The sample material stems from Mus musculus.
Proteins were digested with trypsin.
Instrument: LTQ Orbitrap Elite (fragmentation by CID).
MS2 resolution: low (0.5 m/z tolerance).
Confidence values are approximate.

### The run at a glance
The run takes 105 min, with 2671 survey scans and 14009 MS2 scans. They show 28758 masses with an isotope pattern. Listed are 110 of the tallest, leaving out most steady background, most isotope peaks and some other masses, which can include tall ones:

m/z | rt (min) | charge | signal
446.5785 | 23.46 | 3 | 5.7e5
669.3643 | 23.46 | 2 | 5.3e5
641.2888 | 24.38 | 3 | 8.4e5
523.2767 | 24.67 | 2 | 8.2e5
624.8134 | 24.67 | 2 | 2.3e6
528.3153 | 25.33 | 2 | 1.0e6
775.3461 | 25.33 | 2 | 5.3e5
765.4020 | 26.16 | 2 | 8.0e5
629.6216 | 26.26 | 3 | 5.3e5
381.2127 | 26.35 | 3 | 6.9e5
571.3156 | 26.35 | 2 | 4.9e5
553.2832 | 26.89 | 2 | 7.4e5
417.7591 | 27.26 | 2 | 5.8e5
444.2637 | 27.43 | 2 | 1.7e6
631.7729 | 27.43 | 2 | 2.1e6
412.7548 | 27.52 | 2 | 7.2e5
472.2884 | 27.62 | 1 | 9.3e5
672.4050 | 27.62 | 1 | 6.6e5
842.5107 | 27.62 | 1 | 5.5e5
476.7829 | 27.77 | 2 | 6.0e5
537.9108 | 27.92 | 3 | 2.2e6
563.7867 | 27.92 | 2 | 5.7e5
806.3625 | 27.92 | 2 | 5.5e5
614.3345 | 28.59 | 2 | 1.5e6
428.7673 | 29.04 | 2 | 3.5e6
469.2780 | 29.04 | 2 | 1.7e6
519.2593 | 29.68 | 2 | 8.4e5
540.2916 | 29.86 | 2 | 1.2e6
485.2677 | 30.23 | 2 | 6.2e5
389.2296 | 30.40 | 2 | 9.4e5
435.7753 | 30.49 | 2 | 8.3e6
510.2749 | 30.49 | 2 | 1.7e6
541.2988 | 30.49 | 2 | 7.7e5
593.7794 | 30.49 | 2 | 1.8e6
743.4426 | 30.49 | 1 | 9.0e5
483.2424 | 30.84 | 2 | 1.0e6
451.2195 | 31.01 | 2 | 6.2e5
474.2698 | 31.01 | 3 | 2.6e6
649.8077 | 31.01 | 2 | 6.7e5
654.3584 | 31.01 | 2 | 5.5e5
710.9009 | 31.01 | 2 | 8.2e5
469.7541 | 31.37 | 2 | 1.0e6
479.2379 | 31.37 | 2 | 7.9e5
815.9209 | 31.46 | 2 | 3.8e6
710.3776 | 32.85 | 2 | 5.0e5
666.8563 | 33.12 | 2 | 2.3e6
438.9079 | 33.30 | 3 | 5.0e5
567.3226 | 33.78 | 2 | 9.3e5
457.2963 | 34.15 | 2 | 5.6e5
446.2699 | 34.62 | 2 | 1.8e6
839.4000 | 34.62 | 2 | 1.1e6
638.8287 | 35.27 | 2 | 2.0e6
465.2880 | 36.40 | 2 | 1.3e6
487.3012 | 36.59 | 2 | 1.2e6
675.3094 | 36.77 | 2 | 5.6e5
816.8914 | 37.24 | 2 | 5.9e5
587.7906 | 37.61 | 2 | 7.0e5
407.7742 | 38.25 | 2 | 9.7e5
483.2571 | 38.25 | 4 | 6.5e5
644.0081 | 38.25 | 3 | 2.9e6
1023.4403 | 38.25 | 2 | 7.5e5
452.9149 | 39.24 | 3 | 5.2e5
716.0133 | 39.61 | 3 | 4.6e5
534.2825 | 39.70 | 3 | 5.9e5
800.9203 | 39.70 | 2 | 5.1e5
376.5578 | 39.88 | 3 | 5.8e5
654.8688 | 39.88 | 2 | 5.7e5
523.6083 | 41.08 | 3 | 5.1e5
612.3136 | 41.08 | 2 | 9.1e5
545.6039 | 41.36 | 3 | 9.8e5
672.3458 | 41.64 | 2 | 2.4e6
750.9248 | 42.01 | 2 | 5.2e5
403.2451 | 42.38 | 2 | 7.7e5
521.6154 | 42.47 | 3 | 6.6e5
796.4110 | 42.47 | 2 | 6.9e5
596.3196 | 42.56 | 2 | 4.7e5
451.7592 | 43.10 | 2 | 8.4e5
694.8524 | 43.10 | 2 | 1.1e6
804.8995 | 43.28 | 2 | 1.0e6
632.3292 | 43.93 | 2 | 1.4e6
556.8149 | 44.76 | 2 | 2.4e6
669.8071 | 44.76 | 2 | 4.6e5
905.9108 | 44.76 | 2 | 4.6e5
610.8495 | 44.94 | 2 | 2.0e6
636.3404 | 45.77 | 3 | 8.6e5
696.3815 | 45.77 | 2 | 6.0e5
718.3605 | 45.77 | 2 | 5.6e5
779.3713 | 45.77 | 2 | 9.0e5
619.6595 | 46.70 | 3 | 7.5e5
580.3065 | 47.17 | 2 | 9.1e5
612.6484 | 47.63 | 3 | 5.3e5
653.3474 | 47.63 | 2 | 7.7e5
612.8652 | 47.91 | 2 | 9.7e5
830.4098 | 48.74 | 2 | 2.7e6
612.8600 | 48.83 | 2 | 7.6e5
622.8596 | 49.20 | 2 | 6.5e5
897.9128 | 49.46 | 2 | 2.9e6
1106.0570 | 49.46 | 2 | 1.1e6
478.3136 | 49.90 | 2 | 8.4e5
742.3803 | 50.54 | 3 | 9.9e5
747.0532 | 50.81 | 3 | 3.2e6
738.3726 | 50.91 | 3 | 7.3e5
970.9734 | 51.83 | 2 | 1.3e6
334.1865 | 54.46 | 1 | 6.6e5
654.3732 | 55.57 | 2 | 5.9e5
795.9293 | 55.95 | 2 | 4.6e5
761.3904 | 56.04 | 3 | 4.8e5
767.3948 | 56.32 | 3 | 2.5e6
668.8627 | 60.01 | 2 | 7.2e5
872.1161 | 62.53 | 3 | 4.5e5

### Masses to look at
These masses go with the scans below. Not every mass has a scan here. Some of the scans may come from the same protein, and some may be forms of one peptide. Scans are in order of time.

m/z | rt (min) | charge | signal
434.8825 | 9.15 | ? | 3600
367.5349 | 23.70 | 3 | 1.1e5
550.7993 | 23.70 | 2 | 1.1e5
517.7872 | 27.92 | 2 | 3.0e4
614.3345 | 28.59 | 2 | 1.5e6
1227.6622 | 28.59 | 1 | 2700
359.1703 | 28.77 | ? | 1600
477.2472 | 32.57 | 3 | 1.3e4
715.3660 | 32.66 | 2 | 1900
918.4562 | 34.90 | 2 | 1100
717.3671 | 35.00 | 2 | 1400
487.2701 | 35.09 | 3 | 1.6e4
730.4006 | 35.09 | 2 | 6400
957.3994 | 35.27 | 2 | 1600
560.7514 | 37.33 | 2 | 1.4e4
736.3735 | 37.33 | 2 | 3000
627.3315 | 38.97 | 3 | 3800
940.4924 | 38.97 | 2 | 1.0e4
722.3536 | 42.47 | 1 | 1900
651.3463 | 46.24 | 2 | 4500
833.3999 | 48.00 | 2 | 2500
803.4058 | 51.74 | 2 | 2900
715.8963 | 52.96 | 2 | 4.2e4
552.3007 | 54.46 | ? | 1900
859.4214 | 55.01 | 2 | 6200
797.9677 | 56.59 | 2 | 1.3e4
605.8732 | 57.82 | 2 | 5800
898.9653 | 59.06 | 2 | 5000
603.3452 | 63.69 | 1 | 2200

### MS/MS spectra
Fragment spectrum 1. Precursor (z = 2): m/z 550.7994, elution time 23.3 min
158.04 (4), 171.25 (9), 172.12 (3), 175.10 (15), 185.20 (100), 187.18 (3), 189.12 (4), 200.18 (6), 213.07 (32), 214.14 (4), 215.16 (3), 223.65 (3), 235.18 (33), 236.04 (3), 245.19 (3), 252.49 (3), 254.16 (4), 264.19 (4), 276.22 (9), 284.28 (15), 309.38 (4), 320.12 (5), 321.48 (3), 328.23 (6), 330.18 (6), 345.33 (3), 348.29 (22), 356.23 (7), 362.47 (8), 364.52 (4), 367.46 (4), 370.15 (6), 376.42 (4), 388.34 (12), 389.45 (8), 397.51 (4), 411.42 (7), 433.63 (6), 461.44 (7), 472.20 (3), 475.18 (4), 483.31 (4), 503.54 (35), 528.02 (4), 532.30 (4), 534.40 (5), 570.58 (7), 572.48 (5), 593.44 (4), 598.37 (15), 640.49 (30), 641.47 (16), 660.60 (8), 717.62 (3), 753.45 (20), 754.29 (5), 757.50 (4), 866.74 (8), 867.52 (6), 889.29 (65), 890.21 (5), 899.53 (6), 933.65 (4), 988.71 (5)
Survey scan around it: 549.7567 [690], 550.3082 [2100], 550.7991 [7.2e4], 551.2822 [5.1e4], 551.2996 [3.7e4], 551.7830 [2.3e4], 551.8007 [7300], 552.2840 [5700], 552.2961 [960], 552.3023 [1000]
Potential peptides:
- SM(+15.99)ILHNITR [99%]
Peak identities: 175.10 = y1 | 235.18 = b2 | 276.22 = y2 | 330.18 = b3-H2O | 348.29 = b3 | 461.44 = b4 | 503.54 = y4 | 598.37 = b5 | 640.49 = y5 | 641.47 = y5 isotope | 753.45 = y6 | 754.29 = y6 isotope | 866.74 = y7

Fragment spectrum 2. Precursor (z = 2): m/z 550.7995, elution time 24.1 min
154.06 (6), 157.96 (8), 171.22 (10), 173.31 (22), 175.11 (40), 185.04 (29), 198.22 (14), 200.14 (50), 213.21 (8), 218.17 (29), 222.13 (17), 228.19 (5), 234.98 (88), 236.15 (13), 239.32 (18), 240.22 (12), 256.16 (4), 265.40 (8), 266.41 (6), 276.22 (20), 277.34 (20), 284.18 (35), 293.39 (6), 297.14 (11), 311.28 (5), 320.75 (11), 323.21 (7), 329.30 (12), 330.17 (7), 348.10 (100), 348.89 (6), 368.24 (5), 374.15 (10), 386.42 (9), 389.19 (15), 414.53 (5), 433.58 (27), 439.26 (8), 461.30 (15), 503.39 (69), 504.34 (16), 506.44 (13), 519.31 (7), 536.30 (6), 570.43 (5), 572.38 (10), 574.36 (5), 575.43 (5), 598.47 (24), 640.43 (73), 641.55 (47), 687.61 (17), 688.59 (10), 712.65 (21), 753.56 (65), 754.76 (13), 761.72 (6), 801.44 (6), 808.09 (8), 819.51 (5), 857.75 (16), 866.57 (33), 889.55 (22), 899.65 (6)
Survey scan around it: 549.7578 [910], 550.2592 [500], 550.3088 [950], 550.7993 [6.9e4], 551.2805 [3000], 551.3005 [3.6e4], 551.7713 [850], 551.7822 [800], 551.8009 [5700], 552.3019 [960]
The same precursor as scan 1. Recurring here: that scan's b4, b5, y1, y2, y4, y5, y6 and y7.
Potential peptides:
- SM(+15.99)ILHNITR [99%]
Peak identities: 175.11 = y1 | 234.98 = b2 | 276.22 = y2 | 320.75 = y5(2+) | 348.10 = b3 | 389.19 = y3 | 461.30 = b4 | 503.39 = y4 | 504.34 = y4 isotope | 570.43 = a5 | 598.47 = b5 | 640.43 = y5 | 753.56 = y6 | 754.76 = y6 isotope | 866.57 = y7

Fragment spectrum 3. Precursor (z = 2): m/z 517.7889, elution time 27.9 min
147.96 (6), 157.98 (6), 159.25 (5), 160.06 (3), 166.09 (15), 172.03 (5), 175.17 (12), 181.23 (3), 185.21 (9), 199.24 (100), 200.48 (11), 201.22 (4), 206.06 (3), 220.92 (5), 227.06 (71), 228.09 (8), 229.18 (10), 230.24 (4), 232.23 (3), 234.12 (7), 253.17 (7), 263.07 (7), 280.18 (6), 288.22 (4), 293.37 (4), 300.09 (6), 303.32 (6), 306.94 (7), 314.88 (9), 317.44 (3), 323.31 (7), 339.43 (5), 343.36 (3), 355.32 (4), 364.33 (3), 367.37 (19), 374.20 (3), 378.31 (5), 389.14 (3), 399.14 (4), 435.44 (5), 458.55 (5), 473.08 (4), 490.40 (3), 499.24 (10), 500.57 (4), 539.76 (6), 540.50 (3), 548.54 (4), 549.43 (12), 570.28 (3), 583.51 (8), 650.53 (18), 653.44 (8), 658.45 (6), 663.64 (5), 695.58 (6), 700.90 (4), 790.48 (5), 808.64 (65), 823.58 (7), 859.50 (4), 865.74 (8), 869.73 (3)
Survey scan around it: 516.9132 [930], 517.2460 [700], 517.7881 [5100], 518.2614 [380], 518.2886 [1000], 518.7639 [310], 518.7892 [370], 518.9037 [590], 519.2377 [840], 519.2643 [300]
Potential peptides:
- LLSATNM(+15.99)LR [99%]
Peak identities: 175.17 = y1 | 199.24 = a2 | 227.06 = b2 | 288.22 = y2 | 367.37 = b4-H2O | 435.44 = y3 | 549.43 = y4 | 583.51 = b6-NH3 | 650.53 = y5 | 790.48 = y7-H2O | 808.64 = y7

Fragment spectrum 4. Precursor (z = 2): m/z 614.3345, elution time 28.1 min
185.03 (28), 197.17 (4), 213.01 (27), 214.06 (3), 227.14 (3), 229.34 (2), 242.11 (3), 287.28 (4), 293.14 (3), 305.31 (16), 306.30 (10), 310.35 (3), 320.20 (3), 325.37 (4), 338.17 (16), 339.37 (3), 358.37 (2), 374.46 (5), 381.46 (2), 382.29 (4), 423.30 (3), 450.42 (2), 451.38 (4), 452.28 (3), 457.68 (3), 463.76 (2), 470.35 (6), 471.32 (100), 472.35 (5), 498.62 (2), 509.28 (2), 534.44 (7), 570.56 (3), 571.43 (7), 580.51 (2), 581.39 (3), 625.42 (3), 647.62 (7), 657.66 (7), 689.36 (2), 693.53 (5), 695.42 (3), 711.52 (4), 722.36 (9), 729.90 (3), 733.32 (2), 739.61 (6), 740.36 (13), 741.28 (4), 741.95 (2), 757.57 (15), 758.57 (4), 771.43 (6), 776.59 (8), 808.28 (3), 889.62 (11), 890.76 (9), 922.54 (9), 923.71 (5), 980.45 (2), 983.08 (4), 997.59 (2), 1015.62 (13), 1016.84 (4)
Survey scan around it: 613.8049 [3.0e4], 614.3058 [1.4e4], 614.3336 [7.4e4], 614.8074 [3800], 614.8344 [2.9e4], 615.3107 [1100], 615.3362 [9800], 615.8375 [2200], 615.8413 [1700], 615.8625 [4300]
Potential peptides:
- VLEDNSVPQVK [99%]
Peak identities: 213.01 = b2 | 229.34 = y2-NH3 | 374.46 = y3 | 471.32 = y4 | 472.35 = y4 isotope | 570.56 = y5 | 571.43 = b5 | 657.66 = y6 | 739.61 = b7-H2O | 740.36 = b7-NH3 | 741.28 = b7-NH3 isotope | 757.57 = b7 | 758.57 = b7 isotope | 771.43 = y7 | 997.59 = y9-H2O | 1015.62 = y9

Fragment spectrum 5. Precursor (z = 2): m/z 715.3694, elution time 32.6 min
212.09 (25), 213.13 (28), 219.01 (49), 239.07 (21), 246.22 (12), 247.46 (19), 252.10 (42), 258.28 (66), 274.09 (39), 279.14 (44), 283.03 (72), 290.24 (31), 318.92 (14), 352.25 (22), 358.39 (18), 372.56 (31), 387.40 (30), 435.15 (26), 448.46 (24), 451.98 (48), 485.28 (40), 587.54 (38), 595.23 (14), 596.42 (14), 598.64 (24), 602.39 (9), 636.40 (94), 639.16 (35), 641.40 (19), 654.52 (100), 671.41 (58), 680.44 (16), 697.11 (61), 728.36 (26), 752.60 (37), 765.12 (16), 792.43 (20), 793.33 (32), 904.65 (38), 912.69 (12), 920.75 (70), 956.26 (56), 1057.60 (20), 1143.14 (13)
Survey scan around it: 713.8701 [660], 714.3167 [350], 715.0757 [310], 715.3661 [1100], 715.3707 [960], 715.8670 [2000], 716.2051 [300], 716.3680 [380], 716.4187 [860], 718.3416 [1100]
Potential peptides:
- AM(+15.99)YQEHGPLLVR [95%]
Peak identities: 219.01 = b2 | 274.09 = y2 | 387.40 = y3 | 639.16 = b5 | 654.52 = y6 | 920.75 = y8

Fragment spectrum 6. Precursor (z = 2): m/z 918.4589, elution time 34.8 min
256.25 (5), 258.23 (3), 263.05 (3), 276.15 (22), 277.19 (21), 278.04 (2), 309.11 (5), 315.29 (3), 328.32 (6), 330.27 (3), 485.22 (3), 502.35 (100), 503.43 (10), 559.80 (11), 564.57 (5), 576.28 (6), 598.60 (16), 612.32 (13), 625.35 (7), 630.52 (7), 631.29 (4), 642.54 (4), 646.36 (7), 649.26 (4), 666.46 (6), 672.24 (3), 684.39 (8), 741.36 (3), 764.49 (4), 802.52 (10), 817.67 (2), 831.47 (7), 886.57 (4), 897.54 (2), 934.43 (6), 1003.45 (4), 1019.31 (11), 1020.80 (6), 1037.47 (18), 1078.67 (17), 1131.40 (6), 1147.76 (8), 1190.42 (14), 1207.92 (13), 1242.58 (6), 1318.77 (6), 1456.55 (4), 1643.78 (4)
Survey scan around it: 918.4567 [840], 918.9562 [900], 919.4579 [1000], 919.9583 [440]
Potential peptides:
- AINDFQQNFQKPETR [99%]
Peak identities: 258.23 = y2-H2O | 276.15 = y2 | 485.22 = y4-NH3 | 502.35 = y4 | 503.43 = y4 isotope | 612.32 = y5-H2O | 630.52 = y5 | 672.24 = b6-NH3 | 741.36 = y6-NH3 | 1019.31 = y8 | 1078.67 = b9 | 1147.76 = y9 | 1643.78 = b14-H2O

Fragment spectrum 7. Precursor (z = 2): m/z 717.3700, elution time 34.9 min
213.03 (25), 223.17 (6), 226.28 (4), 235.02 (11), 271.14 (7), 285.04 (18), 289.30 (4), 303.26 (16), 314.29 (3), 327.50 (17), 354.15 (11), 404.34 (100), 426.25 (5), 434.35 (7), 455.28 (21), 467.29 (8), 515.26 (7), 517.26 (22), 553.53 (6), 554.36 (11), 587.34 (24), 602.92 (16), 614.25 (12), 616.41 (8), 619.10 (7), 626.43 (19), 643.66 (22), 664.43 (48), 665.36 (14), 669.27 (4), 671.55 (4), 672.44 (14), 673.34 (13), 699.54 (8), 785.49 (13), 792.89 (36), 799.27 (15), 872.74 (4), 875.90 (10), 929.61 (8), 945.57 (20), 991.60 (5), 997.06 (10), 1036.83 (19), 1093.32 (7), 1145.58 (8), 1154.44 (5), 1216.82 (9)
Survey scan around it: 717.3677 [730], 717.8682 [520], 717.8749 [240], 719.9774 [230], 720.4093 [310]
Potential peptides:
- VLEGNEQFIDAAK [99%]
Peak identities: 213.03 = b2 | 271.14 = y3-H2O | 289.30 = y3 | 314.29 = a3 | 404.34 = y4 | 517.26 = y5 | 664.43 = y6 | 665.36 = y6 isotope | 792.89 = y7 | 1145.58 = b10 | 1216.82 = b11

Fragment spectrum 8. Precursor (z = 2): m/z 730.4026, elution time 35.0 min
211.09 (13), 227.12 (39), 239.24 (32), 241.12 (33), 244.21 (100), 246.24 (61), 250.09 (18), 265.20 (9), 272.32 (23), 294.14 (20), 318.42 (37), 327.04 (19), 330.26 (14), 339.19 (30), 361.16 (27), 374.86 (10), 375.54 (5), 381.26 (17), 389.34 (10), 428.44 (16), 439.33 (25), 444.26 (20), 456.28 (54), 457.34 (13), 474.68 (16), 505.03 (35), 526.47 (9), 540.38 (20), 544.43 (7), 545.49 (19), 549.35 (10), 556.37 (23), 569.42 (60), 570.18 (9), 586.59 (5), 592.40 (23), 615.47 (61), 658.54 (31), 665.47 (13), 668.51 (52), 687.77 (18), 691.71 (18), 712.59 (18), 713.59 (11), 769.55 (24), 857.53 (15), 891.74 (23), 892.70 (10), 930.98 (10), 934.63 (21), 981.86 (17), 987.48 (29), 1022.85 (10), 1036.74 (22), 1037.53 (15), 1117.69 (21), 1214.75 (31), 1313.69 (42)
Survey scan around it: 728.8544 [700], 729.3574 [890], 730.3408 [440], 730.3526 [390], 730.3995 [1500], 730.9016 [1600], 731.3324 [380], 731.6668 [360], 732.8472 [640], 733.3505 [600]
Potential peptides:
- SRPVESIM(+15.99)ALNVK [98%]
Peak identities: 227.12 = b2-NH3 | 244.21 = b2 | 246.24 = y2 | 526.47 = y5-H2O | 544.43 = y5 | 569.42 = b5 | 769.55 = b7 | 987.48 = b9 | 1214.75 = b11 | 1313.69 = b12

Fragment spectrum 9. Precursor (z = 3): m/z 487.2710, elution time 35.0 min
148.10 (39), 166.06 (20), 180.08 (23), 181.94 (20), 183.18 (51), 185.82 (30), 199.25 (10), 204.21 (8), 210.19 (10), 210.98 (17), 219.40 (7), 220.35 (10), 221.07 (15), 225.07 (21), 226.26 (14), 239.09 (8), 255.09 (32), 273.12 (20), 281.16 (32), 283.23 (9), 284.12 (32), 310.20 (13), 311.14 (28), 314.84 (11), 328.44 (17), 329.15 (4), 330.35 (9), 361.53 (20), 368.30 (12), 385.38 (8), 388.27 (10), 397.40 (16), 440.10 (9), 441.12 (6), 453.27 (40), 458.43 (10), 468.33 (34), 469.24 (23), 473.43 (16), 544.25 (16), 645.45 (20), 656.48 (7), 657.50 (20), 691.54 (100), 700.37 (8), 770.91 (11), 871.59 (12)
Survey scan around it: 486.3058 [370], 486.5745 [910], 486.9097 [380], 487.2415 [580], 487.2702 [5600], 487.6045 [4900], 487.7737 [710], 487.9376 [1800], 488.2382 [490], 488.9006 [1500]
Potential peptides:
- SRPVESIM(+15.99)ALNVK [98%]
Peak identities: 221.07 = b4(2+) | 329.15 = b6(2+) | 385.38 = b7(2+) | 473.43 = y4 | 544.25 = y5 | 656.48 = b6 | 657.50 = b12(2+) | 691.54 = y6

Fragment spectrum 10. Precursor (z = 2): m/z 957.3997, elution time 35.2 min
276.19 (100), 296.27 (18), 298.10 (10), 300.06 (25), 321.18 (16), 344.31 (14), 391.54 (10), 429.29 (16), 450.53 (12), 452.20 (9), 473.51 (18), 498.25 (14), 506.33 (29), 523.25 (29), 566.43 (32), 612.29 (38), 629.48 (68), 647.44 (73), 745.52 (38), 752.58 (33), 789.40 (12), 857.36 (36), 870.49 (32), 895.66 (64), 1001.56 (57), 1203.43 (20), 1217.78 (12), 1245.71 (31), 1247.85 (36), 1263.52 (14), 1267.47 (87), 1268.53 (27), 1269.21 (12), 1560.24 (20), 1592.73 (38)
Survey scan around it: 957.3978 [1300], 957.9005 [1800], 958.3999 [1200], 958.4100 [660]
Potential peptides:
- SSM(+15.99)PDLPGAM(+15.99)DEPYDTR [90%]
Peak identities: 276.19 = y2 | 506.33 = a5 | 629.48 = b6-H2O | 647.44 = b6 | 870.49 = y15(2+) | 895.66 = y7 | 1001.56 = b10-H2O | 1263.52 = b12 | 1267.47 = y11 | 1268.53 = y11 isotope | 1592.73 = y14

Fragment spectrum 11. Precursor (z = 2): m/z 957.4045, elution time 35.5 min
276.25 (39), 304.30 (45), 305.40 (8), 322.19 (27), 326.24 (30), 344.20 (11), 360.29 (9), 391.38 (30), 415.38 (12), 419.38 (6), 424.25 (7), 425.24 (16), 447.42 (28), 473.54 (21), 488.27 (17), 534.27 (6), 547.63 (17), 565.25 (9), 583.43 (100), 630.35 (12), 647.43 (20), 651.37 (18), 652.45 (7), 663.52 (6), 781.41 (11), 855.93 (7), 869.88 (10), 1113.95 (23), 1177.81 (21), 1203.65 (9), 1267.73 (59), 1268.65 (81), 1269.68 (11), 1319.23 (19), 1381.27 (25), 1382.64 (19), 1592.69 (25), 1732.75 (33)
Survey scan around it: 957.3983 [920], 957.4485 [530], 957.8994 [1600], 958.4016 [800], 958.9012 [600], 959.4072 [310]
The same precursor as scan 10 and at about the same time. Shared peaks include that scan's b6, y2, y11 and y14.
Potential peptides:
- SSM(+15.99)PDLPGAM(+15.99)DEPYDTR [99%]
Peak identities: 276.25 = y2 | 304.30 = b3-H2O | 322.19 = b3 | 391.38 = y3 | 419.38 = b4 | 534.27 = b5 | 630.35 = b6-NH3 | 647.43 = b6 | 651.37 = y5 | 652.45 = y5 isotope | 1267.73 = y11 | 1592.69 = y14

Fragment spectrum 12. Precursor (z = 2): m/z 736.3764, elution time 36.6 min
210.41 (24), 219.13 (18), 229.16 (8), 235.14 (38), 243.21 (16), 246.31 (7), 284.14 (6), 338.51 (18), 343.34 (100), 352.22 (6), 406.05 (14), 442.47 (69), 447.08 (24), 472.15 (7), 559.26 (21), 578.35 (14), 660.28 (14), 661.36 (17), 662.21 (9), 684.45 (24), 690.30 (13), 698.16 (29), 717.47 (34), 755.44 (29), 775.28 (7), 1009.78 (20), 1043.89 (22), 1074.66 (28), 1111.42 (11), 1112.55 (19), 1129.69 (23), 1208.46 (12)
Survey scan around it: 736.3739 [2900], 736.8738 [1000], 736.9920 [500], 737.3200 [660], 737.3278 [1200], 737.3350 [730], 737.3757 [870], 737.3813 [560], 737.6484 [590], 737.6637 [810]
Potential peptides:
- DLEASGSQLEVPAR [99%]
Peak identities: 229.16 = b2 | 246.31 = y2 | 343.34 = y3 | 442.47 = y4 | 660.28 = b7 | 684.45 = y6 | 1043.89 = y10 | 1112.55 = b11-NH3 | 1129.69 = b11

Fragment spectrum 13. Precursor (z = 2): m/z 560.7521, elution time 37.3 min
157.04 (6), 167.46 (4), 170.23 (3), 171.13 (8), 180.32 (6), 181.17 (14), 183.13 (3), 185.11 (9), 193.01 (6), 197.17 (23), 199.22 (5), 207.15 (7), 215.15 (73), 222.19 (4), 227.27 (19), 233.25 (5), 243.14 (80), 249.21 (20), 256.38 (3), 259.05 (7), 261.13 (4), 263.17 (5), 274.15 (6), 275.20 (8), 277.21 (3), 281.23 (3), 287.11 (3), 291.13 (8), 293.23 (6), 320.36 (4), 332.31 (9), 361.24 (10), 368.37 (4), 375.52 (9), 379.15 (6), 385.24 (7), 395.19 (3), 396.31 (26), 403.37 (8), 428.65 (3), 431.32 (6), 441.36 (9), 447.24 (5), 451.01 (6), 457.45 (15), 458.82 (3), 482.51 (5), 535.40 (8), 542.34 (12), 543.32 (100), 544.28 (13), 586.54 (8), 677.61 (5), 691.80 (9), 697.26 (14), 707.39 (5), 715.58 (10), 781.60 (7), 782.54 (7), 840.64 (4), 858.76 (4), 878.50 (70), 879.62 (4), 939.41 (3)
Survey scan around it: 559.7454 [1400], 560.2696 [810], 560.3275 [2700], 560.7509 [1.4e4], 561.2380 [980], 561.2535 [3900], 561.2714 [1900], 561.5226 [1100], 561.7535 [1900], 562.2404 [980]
Potential peptides:
- LEYEEHGPF [98%]
Peak identities: 215.15 = a2 | 243.14 = b2 | 320.36 = y3 | 457.45 = y4 | 535.40 = b4 | 586.54 = y5 | 715.58 = y6 | 840.64 = b7-H2O | 878.50 = y7 | 879.62 = y7 isotope

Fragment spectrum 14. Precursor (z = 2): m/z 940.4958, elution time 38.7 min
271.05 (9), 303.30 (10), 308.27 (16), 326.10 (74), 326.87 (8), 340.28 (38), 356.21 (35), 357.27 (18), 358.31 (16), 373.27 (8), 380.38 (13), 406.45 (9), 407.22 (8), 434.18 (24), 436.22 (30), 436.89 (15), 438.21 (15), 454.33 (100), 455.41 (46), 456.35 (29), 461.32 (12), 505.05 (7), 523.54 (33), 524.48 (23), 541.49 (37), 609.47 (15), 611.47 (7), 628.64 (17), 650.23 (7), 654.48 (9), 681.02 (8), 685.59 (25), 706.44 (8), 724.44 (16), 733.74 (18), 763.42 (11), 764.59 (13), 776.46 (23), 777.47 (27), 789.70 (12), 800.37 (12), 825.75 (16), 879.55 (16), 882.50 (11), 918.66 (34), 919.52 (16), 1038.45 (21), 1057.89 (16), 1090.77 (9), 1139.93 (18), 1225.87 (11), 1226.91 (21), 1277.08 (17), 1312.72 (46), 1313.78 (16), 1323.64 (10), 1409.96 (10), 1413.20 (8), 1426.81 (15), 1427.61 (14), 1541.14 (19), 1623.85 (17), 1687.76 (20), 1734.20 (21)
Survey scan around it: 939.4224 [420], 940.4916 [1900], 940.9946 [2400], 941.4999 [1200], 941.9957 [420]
Potential peptides:
- LPEEVSSGQQGNLSPPLK [99%]
Peak identities: 340.28 = b3 | 436.22 = y4-H2O | 454.33 = y4 | 541.49 = y5 | 654.48 = y6 | 706.44 = y14(2+) | 724.44 = b7-H2O | 825.75 = y8 | 1038.45 = b10-NH3 | 1225.87 = y12 | 1226.91 = b12 | 1312.72 = y13 | 1313.78 = y13 isotope | 1426.81 = b14 | 1427.61 = b14 isotope | 1541.14 = y15 | 1734.20 = b17

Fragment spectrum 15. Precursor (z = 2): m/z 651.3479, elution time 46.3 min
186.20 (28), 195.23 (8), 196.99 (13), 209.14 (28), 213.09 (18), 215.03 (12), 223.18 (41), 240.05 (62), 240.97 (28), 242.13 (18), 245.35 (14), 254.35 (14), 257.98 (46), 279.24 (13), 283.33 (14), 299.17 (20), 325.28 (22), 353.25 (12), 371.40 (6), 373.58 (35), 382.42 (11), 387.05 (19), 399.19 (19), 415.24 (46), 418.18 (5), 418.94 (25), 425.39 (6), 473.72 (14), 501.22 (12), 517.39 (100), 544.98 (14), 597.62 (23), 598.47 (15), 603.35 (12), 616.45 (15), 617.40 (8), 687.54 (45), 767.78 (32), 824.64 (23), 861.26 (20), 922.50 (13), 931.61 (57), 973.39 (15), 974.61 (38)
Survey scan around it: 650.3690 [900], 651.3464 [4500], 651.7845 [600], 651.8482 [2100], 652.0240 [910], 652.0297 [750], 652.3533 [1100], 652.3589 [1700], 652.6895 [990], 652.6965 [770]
Potential peptides:
- EQIPFAVVGADR [99%]
Peak identities: 240.05 = b2-H2O | 257.98 = b2 | 353.25 = b3-H2O | 371.40 = b3 | 418.18 = y4 | 517.39 = y5 | 616.45 = y6 | 687.54 = y7 | 931.61 = y9

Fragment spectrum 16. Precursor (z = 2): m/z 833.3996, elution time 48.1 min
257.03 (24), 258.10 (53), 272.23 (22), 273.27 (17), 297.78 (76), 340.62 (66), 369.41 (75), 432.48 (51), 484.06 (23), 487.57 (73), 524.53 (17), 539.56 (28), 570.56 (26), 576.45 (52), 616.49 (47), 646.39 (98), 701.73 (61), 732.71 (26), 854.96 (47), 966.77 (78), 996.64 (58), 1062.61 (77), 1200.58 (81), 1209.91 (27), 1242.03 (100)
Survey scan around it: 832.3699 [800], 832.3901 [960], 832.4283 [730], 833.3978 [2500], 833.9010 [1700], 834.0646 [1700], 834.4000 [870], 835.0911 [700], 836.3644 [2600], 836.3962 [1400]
Potential peptides: no reliable match

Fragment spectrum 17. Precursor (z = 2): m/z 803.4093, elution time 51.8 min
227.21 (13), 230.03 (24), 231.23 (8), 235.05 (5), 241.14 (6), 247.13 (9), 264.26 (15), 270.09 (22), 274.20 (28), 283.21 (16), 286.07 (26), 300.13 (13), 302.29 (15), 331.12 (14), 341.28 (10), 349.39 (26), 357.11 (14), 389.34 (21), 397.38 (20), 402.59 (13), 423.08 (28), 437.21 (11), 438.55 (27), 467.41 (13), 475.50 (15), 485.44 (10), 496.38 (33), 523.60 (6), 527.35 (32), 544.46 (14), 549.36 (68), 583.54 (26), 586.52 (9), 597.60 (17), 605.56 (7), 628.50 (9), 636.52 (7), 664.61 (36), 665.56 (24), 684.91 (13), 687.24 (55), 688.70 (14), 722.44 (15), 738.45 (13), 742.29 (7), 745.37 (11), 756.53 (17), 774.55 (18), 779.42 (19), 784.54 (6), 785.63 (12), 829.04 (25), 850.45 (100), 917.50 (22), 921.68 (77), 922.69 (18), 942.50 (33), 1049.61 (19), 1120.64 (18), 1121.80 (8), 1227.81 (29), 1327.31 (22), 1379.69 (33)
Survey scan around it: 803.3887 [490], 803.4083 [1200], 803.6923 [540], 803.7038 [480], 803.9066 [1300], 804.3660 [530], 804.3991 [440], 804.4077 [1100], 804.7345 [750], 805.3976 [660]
Potential peptides:
- IIGGDTQAWDFQVR [99%]
Peak identities: 227.21 = b2 | 274.20 = y2 | 341.28 = b4 | 549.36 = y4 | 738.45 = b8-H2O | 756.53 = b8 | 850.45 = y6 | 921.68 = y7 | 922.69 = y7 isotope | 942.50 = b9 | 1049.61 = y8 | 1379.69 = y12

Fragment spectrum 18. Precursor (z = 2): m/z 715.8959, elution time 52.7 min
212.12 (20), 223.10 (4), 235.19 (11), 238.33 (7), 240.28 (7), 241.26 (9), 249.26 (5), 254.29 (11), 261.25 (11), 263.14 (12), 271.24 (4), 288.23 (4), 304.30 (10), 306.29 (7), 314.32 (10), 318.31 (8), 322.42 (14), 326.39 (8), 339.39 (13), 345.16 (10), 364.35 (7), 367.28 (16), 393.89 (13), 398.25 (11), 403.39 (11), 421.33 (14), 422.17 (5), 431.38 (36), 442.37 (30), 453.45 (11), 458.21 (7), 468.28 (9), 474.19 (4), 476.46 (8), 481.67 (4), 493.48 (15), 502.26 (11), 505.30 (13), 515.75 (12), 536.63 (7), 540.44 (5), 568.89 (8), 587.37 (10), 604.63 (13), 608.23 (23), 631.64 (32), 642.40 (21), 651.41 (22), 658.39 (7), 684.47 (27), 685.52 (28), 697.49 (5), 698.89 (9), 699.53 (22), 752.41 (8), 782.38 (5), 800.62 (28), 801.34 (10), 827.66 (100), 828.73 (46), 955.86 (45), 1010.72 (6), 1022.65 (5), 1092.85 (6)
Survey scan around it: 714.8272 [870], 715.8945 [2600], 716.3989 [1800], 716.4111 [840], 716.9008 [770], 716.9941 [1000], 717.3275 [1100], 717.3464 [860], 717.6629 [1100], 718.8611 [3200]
Potential peptides:
- M(+15.99)SAGLQPVPIVFR [99%]
Peak identities: 235.19 = b2 | 288.23 = b3-H2O | 304.30 = y2-H2O | 306.29 = b3 | 322.42 = y2 | 403.39 = y3-H2O | 421.33 = y3 | 422.17 = y3 isotope | 476.46 = b5 | 587.37 = b6-NH3 | 604.63 = b6 | 631.64 = y5 | 684.47 = b7-NH3 | 800.62 = b8 | 827.66 = y7 | 828.73 = y7 isotope | 955.86 = y8 | 1010.72 = b10 | 1092.85 = b11-NH3

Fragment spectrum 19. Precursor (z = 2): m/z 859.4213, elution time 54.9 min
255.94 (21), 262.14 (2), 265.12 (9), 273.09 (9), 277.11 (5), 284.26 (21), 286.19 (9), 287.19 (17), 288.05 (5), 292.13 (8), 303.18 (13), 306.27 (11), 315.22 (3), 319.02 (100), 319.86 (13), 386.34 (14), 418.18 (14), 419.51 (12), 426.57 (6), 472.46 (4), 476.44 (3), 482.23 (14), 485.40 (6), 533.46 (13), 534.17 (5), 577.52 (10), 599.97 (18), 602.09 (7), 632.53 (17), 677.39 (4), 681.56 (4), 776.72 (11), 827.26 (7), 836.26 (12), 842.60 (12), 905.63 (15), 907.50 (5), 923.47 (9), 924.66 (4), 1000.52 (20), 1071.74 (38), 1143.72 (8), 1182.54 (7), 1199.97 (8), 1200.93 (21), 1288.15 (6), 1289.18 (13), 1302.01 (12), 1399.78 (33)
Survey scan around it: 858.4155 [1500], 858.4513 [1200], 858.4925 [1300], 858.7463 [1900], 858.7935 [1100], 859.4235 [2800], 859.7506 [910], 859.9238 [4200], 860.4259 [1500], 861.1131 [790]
Potential peptides:
- IGLFSEM(+15.99)EYITVGDK [99%]
Peak identities: 262.14 = y2 | 284.26 = b3 | 319.02 = y3 | 418.18 = y4 | 632.53 = y6 | 905.63 = b8-H2O | 907.50 = y8-NH3 | 923.47 = b8 | 1071.74 = y9 | 1399.78 = b12

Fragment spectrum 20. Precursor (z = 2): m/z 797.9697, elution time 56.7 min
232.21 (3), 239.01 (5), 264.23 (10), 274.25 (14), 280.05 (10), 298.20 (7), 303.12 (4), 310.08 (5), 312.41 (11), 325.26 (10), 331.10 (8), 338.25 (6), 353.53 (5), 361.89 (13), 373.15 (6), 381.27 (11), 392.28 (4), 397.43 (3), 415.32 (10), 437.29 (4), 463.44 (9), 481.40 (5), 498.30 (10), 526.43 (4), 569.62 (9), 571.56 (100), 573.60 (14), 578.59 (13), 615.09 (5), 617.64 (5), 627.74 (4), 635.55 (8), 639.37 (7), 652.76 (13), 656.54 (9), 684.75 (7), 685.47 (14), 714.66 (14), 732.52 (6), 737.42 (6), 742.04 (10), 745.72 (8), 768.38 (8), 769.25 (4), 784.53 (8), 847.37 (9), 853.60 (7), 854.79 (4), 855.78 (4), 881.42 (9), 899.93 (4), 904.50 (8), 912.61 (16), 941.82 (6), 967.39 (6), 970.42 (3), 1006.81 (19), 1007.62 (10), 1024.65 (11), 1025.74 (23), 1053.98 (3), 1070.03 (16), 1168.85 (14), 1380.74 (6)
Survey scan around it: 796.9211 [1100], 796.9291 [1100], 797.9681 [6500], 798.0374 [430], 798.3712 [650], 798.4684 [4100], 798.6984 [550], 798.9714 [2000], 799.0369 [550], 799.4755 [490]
Potential peptides:
- GAQGIVQSGLIPSLVR [99%]
Peak identities: 274.25 = y2 | 498.30 = a6 | 526.43 = b6 | 571.56 = y5 | 684.75 = y6 | 941.82 = y9 | 1006.81 = b11-H2O | 1007.62 = b11-H2O isotope | 1024.65 = b11 | 1168.85 = y11

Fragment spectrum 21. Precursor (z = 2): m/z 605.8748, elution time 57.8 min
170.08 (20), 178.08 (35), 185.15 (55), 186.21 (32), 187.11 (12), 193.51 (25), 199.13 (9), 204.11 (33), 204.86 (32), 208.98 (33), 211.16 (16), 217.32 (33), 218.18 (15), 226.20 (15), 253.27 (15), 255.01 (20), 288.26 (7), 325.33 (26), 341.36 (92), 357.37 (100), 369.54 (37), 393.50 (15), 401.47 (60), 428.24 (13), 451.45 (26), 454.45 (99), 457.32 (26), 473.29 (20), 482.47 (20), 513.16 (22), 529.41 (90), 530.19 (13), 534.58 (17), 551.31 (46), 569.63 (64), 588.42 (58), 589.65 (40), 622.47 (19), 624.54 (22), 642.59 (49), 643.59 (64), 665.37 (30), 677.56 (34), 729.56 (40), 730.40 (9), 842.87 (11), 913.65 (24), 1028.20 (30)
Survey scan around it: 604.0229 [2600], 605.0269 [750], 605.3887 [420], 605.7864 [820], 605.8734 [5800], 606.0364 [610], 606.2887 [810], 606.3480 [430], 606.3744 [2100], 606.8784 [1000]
Potential peptides:
- ALIAISIPLDGK [99%]
Peak identities: 185.15 = b2 | 204.11 = y2 | 369.54 = b4 | 457.32 = y9(2+) | 482.47 = b5 | 529.41 = y5 | 569.63 = b6 | 624.54 = y6-H2O | 642.59 = y6 | 729.56 = y7 | 730.40 = y7 isotope | 842.87 = y8 | 913.65 = y9

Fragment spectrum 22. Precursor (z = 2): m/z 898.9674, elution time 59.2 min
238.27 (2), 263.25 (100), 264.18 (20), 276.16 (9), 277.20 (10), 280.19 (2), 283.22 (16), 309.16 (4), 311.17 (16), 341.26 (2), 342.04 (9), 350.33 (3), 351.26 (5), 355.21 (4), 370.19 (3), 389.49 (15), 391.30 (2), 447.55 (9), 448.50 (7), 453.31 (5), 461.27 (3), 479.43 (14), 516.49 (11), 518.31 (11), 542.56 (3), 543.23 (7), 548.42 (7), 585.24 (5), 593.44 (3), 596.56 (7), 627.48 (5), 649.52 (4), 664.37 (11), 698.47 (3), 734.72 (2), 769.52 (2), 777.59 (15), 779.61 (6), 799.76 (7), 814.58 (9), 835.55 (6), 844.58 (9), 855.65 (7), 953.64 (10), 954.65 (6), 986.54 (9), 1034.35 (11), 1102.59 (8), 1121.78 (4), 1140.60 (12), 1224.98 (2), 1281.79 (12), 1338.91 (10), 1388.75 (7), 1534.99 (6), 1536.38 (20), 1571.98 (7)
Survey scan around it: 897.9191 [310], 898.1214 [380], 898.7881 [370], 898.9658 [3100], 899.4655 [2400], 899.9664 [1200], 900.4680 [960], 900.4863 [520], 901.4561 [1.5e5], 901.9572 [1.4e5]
Potential peptides:
- KPSGLGSYYGTIGGPVPF [75%]
Peak identities: 263.25 = y2 | 370.19 = b4 | 516.49 = y5 | 627.48 = b7 | 769.52 = y8-H2O | 844.58 = y9 | 953.64 = b9 | 954.65 = b9 isotope | 1281.79 = b13 | 1338.91 = b14 | 1534.99 = b16 | 1571.98 = y16

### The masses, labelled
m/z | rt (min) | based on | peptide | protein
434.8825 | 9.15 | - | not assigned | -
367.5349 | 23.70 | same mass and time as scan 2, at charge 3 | SM(+15.99)ILHNITR | Armc12
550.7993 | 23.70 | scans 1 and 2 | SM(+15.99)ILHNITR | Armc12
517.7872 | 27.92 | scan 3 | LLSATNM(+15.99)LR | Idh3b
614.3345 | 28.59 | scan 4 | VLEDNSVPQVK | Pdhb
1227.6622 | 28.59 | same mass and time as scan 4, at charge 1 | VLEDNSVPQVK | Pdhb
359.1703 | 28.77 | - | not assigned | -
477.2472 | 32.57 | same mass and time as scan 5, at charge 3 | AM(+15.99)YQEHGPLLVR | Actl10
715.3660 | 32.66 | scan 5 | AM(+15.99)YQEHGPLLVR | Actl10
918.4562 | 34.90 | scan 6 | AINDFQQNFQKPETR | Ribc2
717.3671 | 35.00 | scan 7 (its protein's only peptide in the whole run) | VLEGNEQFIDAAK | Prss1 (rests on one peptide)
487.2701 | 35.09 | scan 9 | SRPVESIM(+15.99)ALNVK | Cfap96
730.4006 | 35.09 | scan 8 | SRPVESIM(+15.99)ALNVK | Cfap96
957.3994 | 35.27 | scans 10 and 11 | SSM(+15.99)PDLPGAM(+15.99)DEPYDTR | Kyat1
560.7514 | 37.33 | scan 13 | LEYEEHGPF | Actl7a
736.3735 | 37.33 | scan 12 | DLEASGSQLEVPAR | Lrrc37a
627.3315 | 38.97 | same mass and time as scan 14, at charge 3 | LPEEVSSGQQGNLSPPLK | Lrrc37a
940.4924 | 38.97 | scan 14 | LPEEVSSGQQGNLSPPLK | Lrrc37a
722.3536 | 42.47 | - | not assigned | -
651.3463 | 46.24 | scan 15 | EQIPFAVVGADR | Septin12
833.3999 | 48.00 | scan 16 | not assigned | -
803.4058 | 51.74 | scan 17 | IIGGDTQAWDFQVR | Ribc2
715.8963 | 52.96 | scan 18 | M(+15.99)SAGLQPVPIVFR | Pdhb
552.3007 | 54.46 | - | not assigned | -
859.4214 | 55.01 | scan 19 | IGLFSEM(+15.99)EYITVGDK | Cfap96
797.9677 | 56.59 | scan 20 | GAQGIVQSGLIPSLVR | Rsph14
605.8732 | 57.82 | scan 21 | ALIAISIPLDGK | Rsph14
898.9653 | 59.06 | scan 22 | KPSGLGSYYGTIGGPVPF (uncertain) | Cfap96, if the peptide is right
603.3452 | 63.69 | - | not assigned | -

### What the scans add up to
- Scans 4 and 18: 2 peptides of Pyruvate dehydrogenase E1 component subunit beta, mitochondrial (Pdhb, Q9D051). These scans cover residues 133-145 and 337-347 of its 359 residues.
- Scans 6 and 17: 2 peptides of RIB43A-like with coiled-coils protein 2 (Ribc2, Q9D4Q1). These scans cover residues 36-49 and 93-107 of its 377 residues.
- Scans 8, 9 and 19: 2 peptides of Cilia-and flagella-associated protein 96 (Cfap96, Q3U1D9). These scans cover residues 13-27 and 282-294 of its 316 residues. Scan 22 may belong here too.
- Scans 12 and 14: 2 peptides of Leucine rich repeat containing 37A (Lrrc37a, B1AWG4). These scans cover residues 344-357 and 884-901 of its 3298 residues.
- Scans 20 and 21: 2 peptides of Radial spoke head 14 homolog (Rsph14, Q9D3W1). These scans cover residues 141-156 and 211-222 of its 341 residues.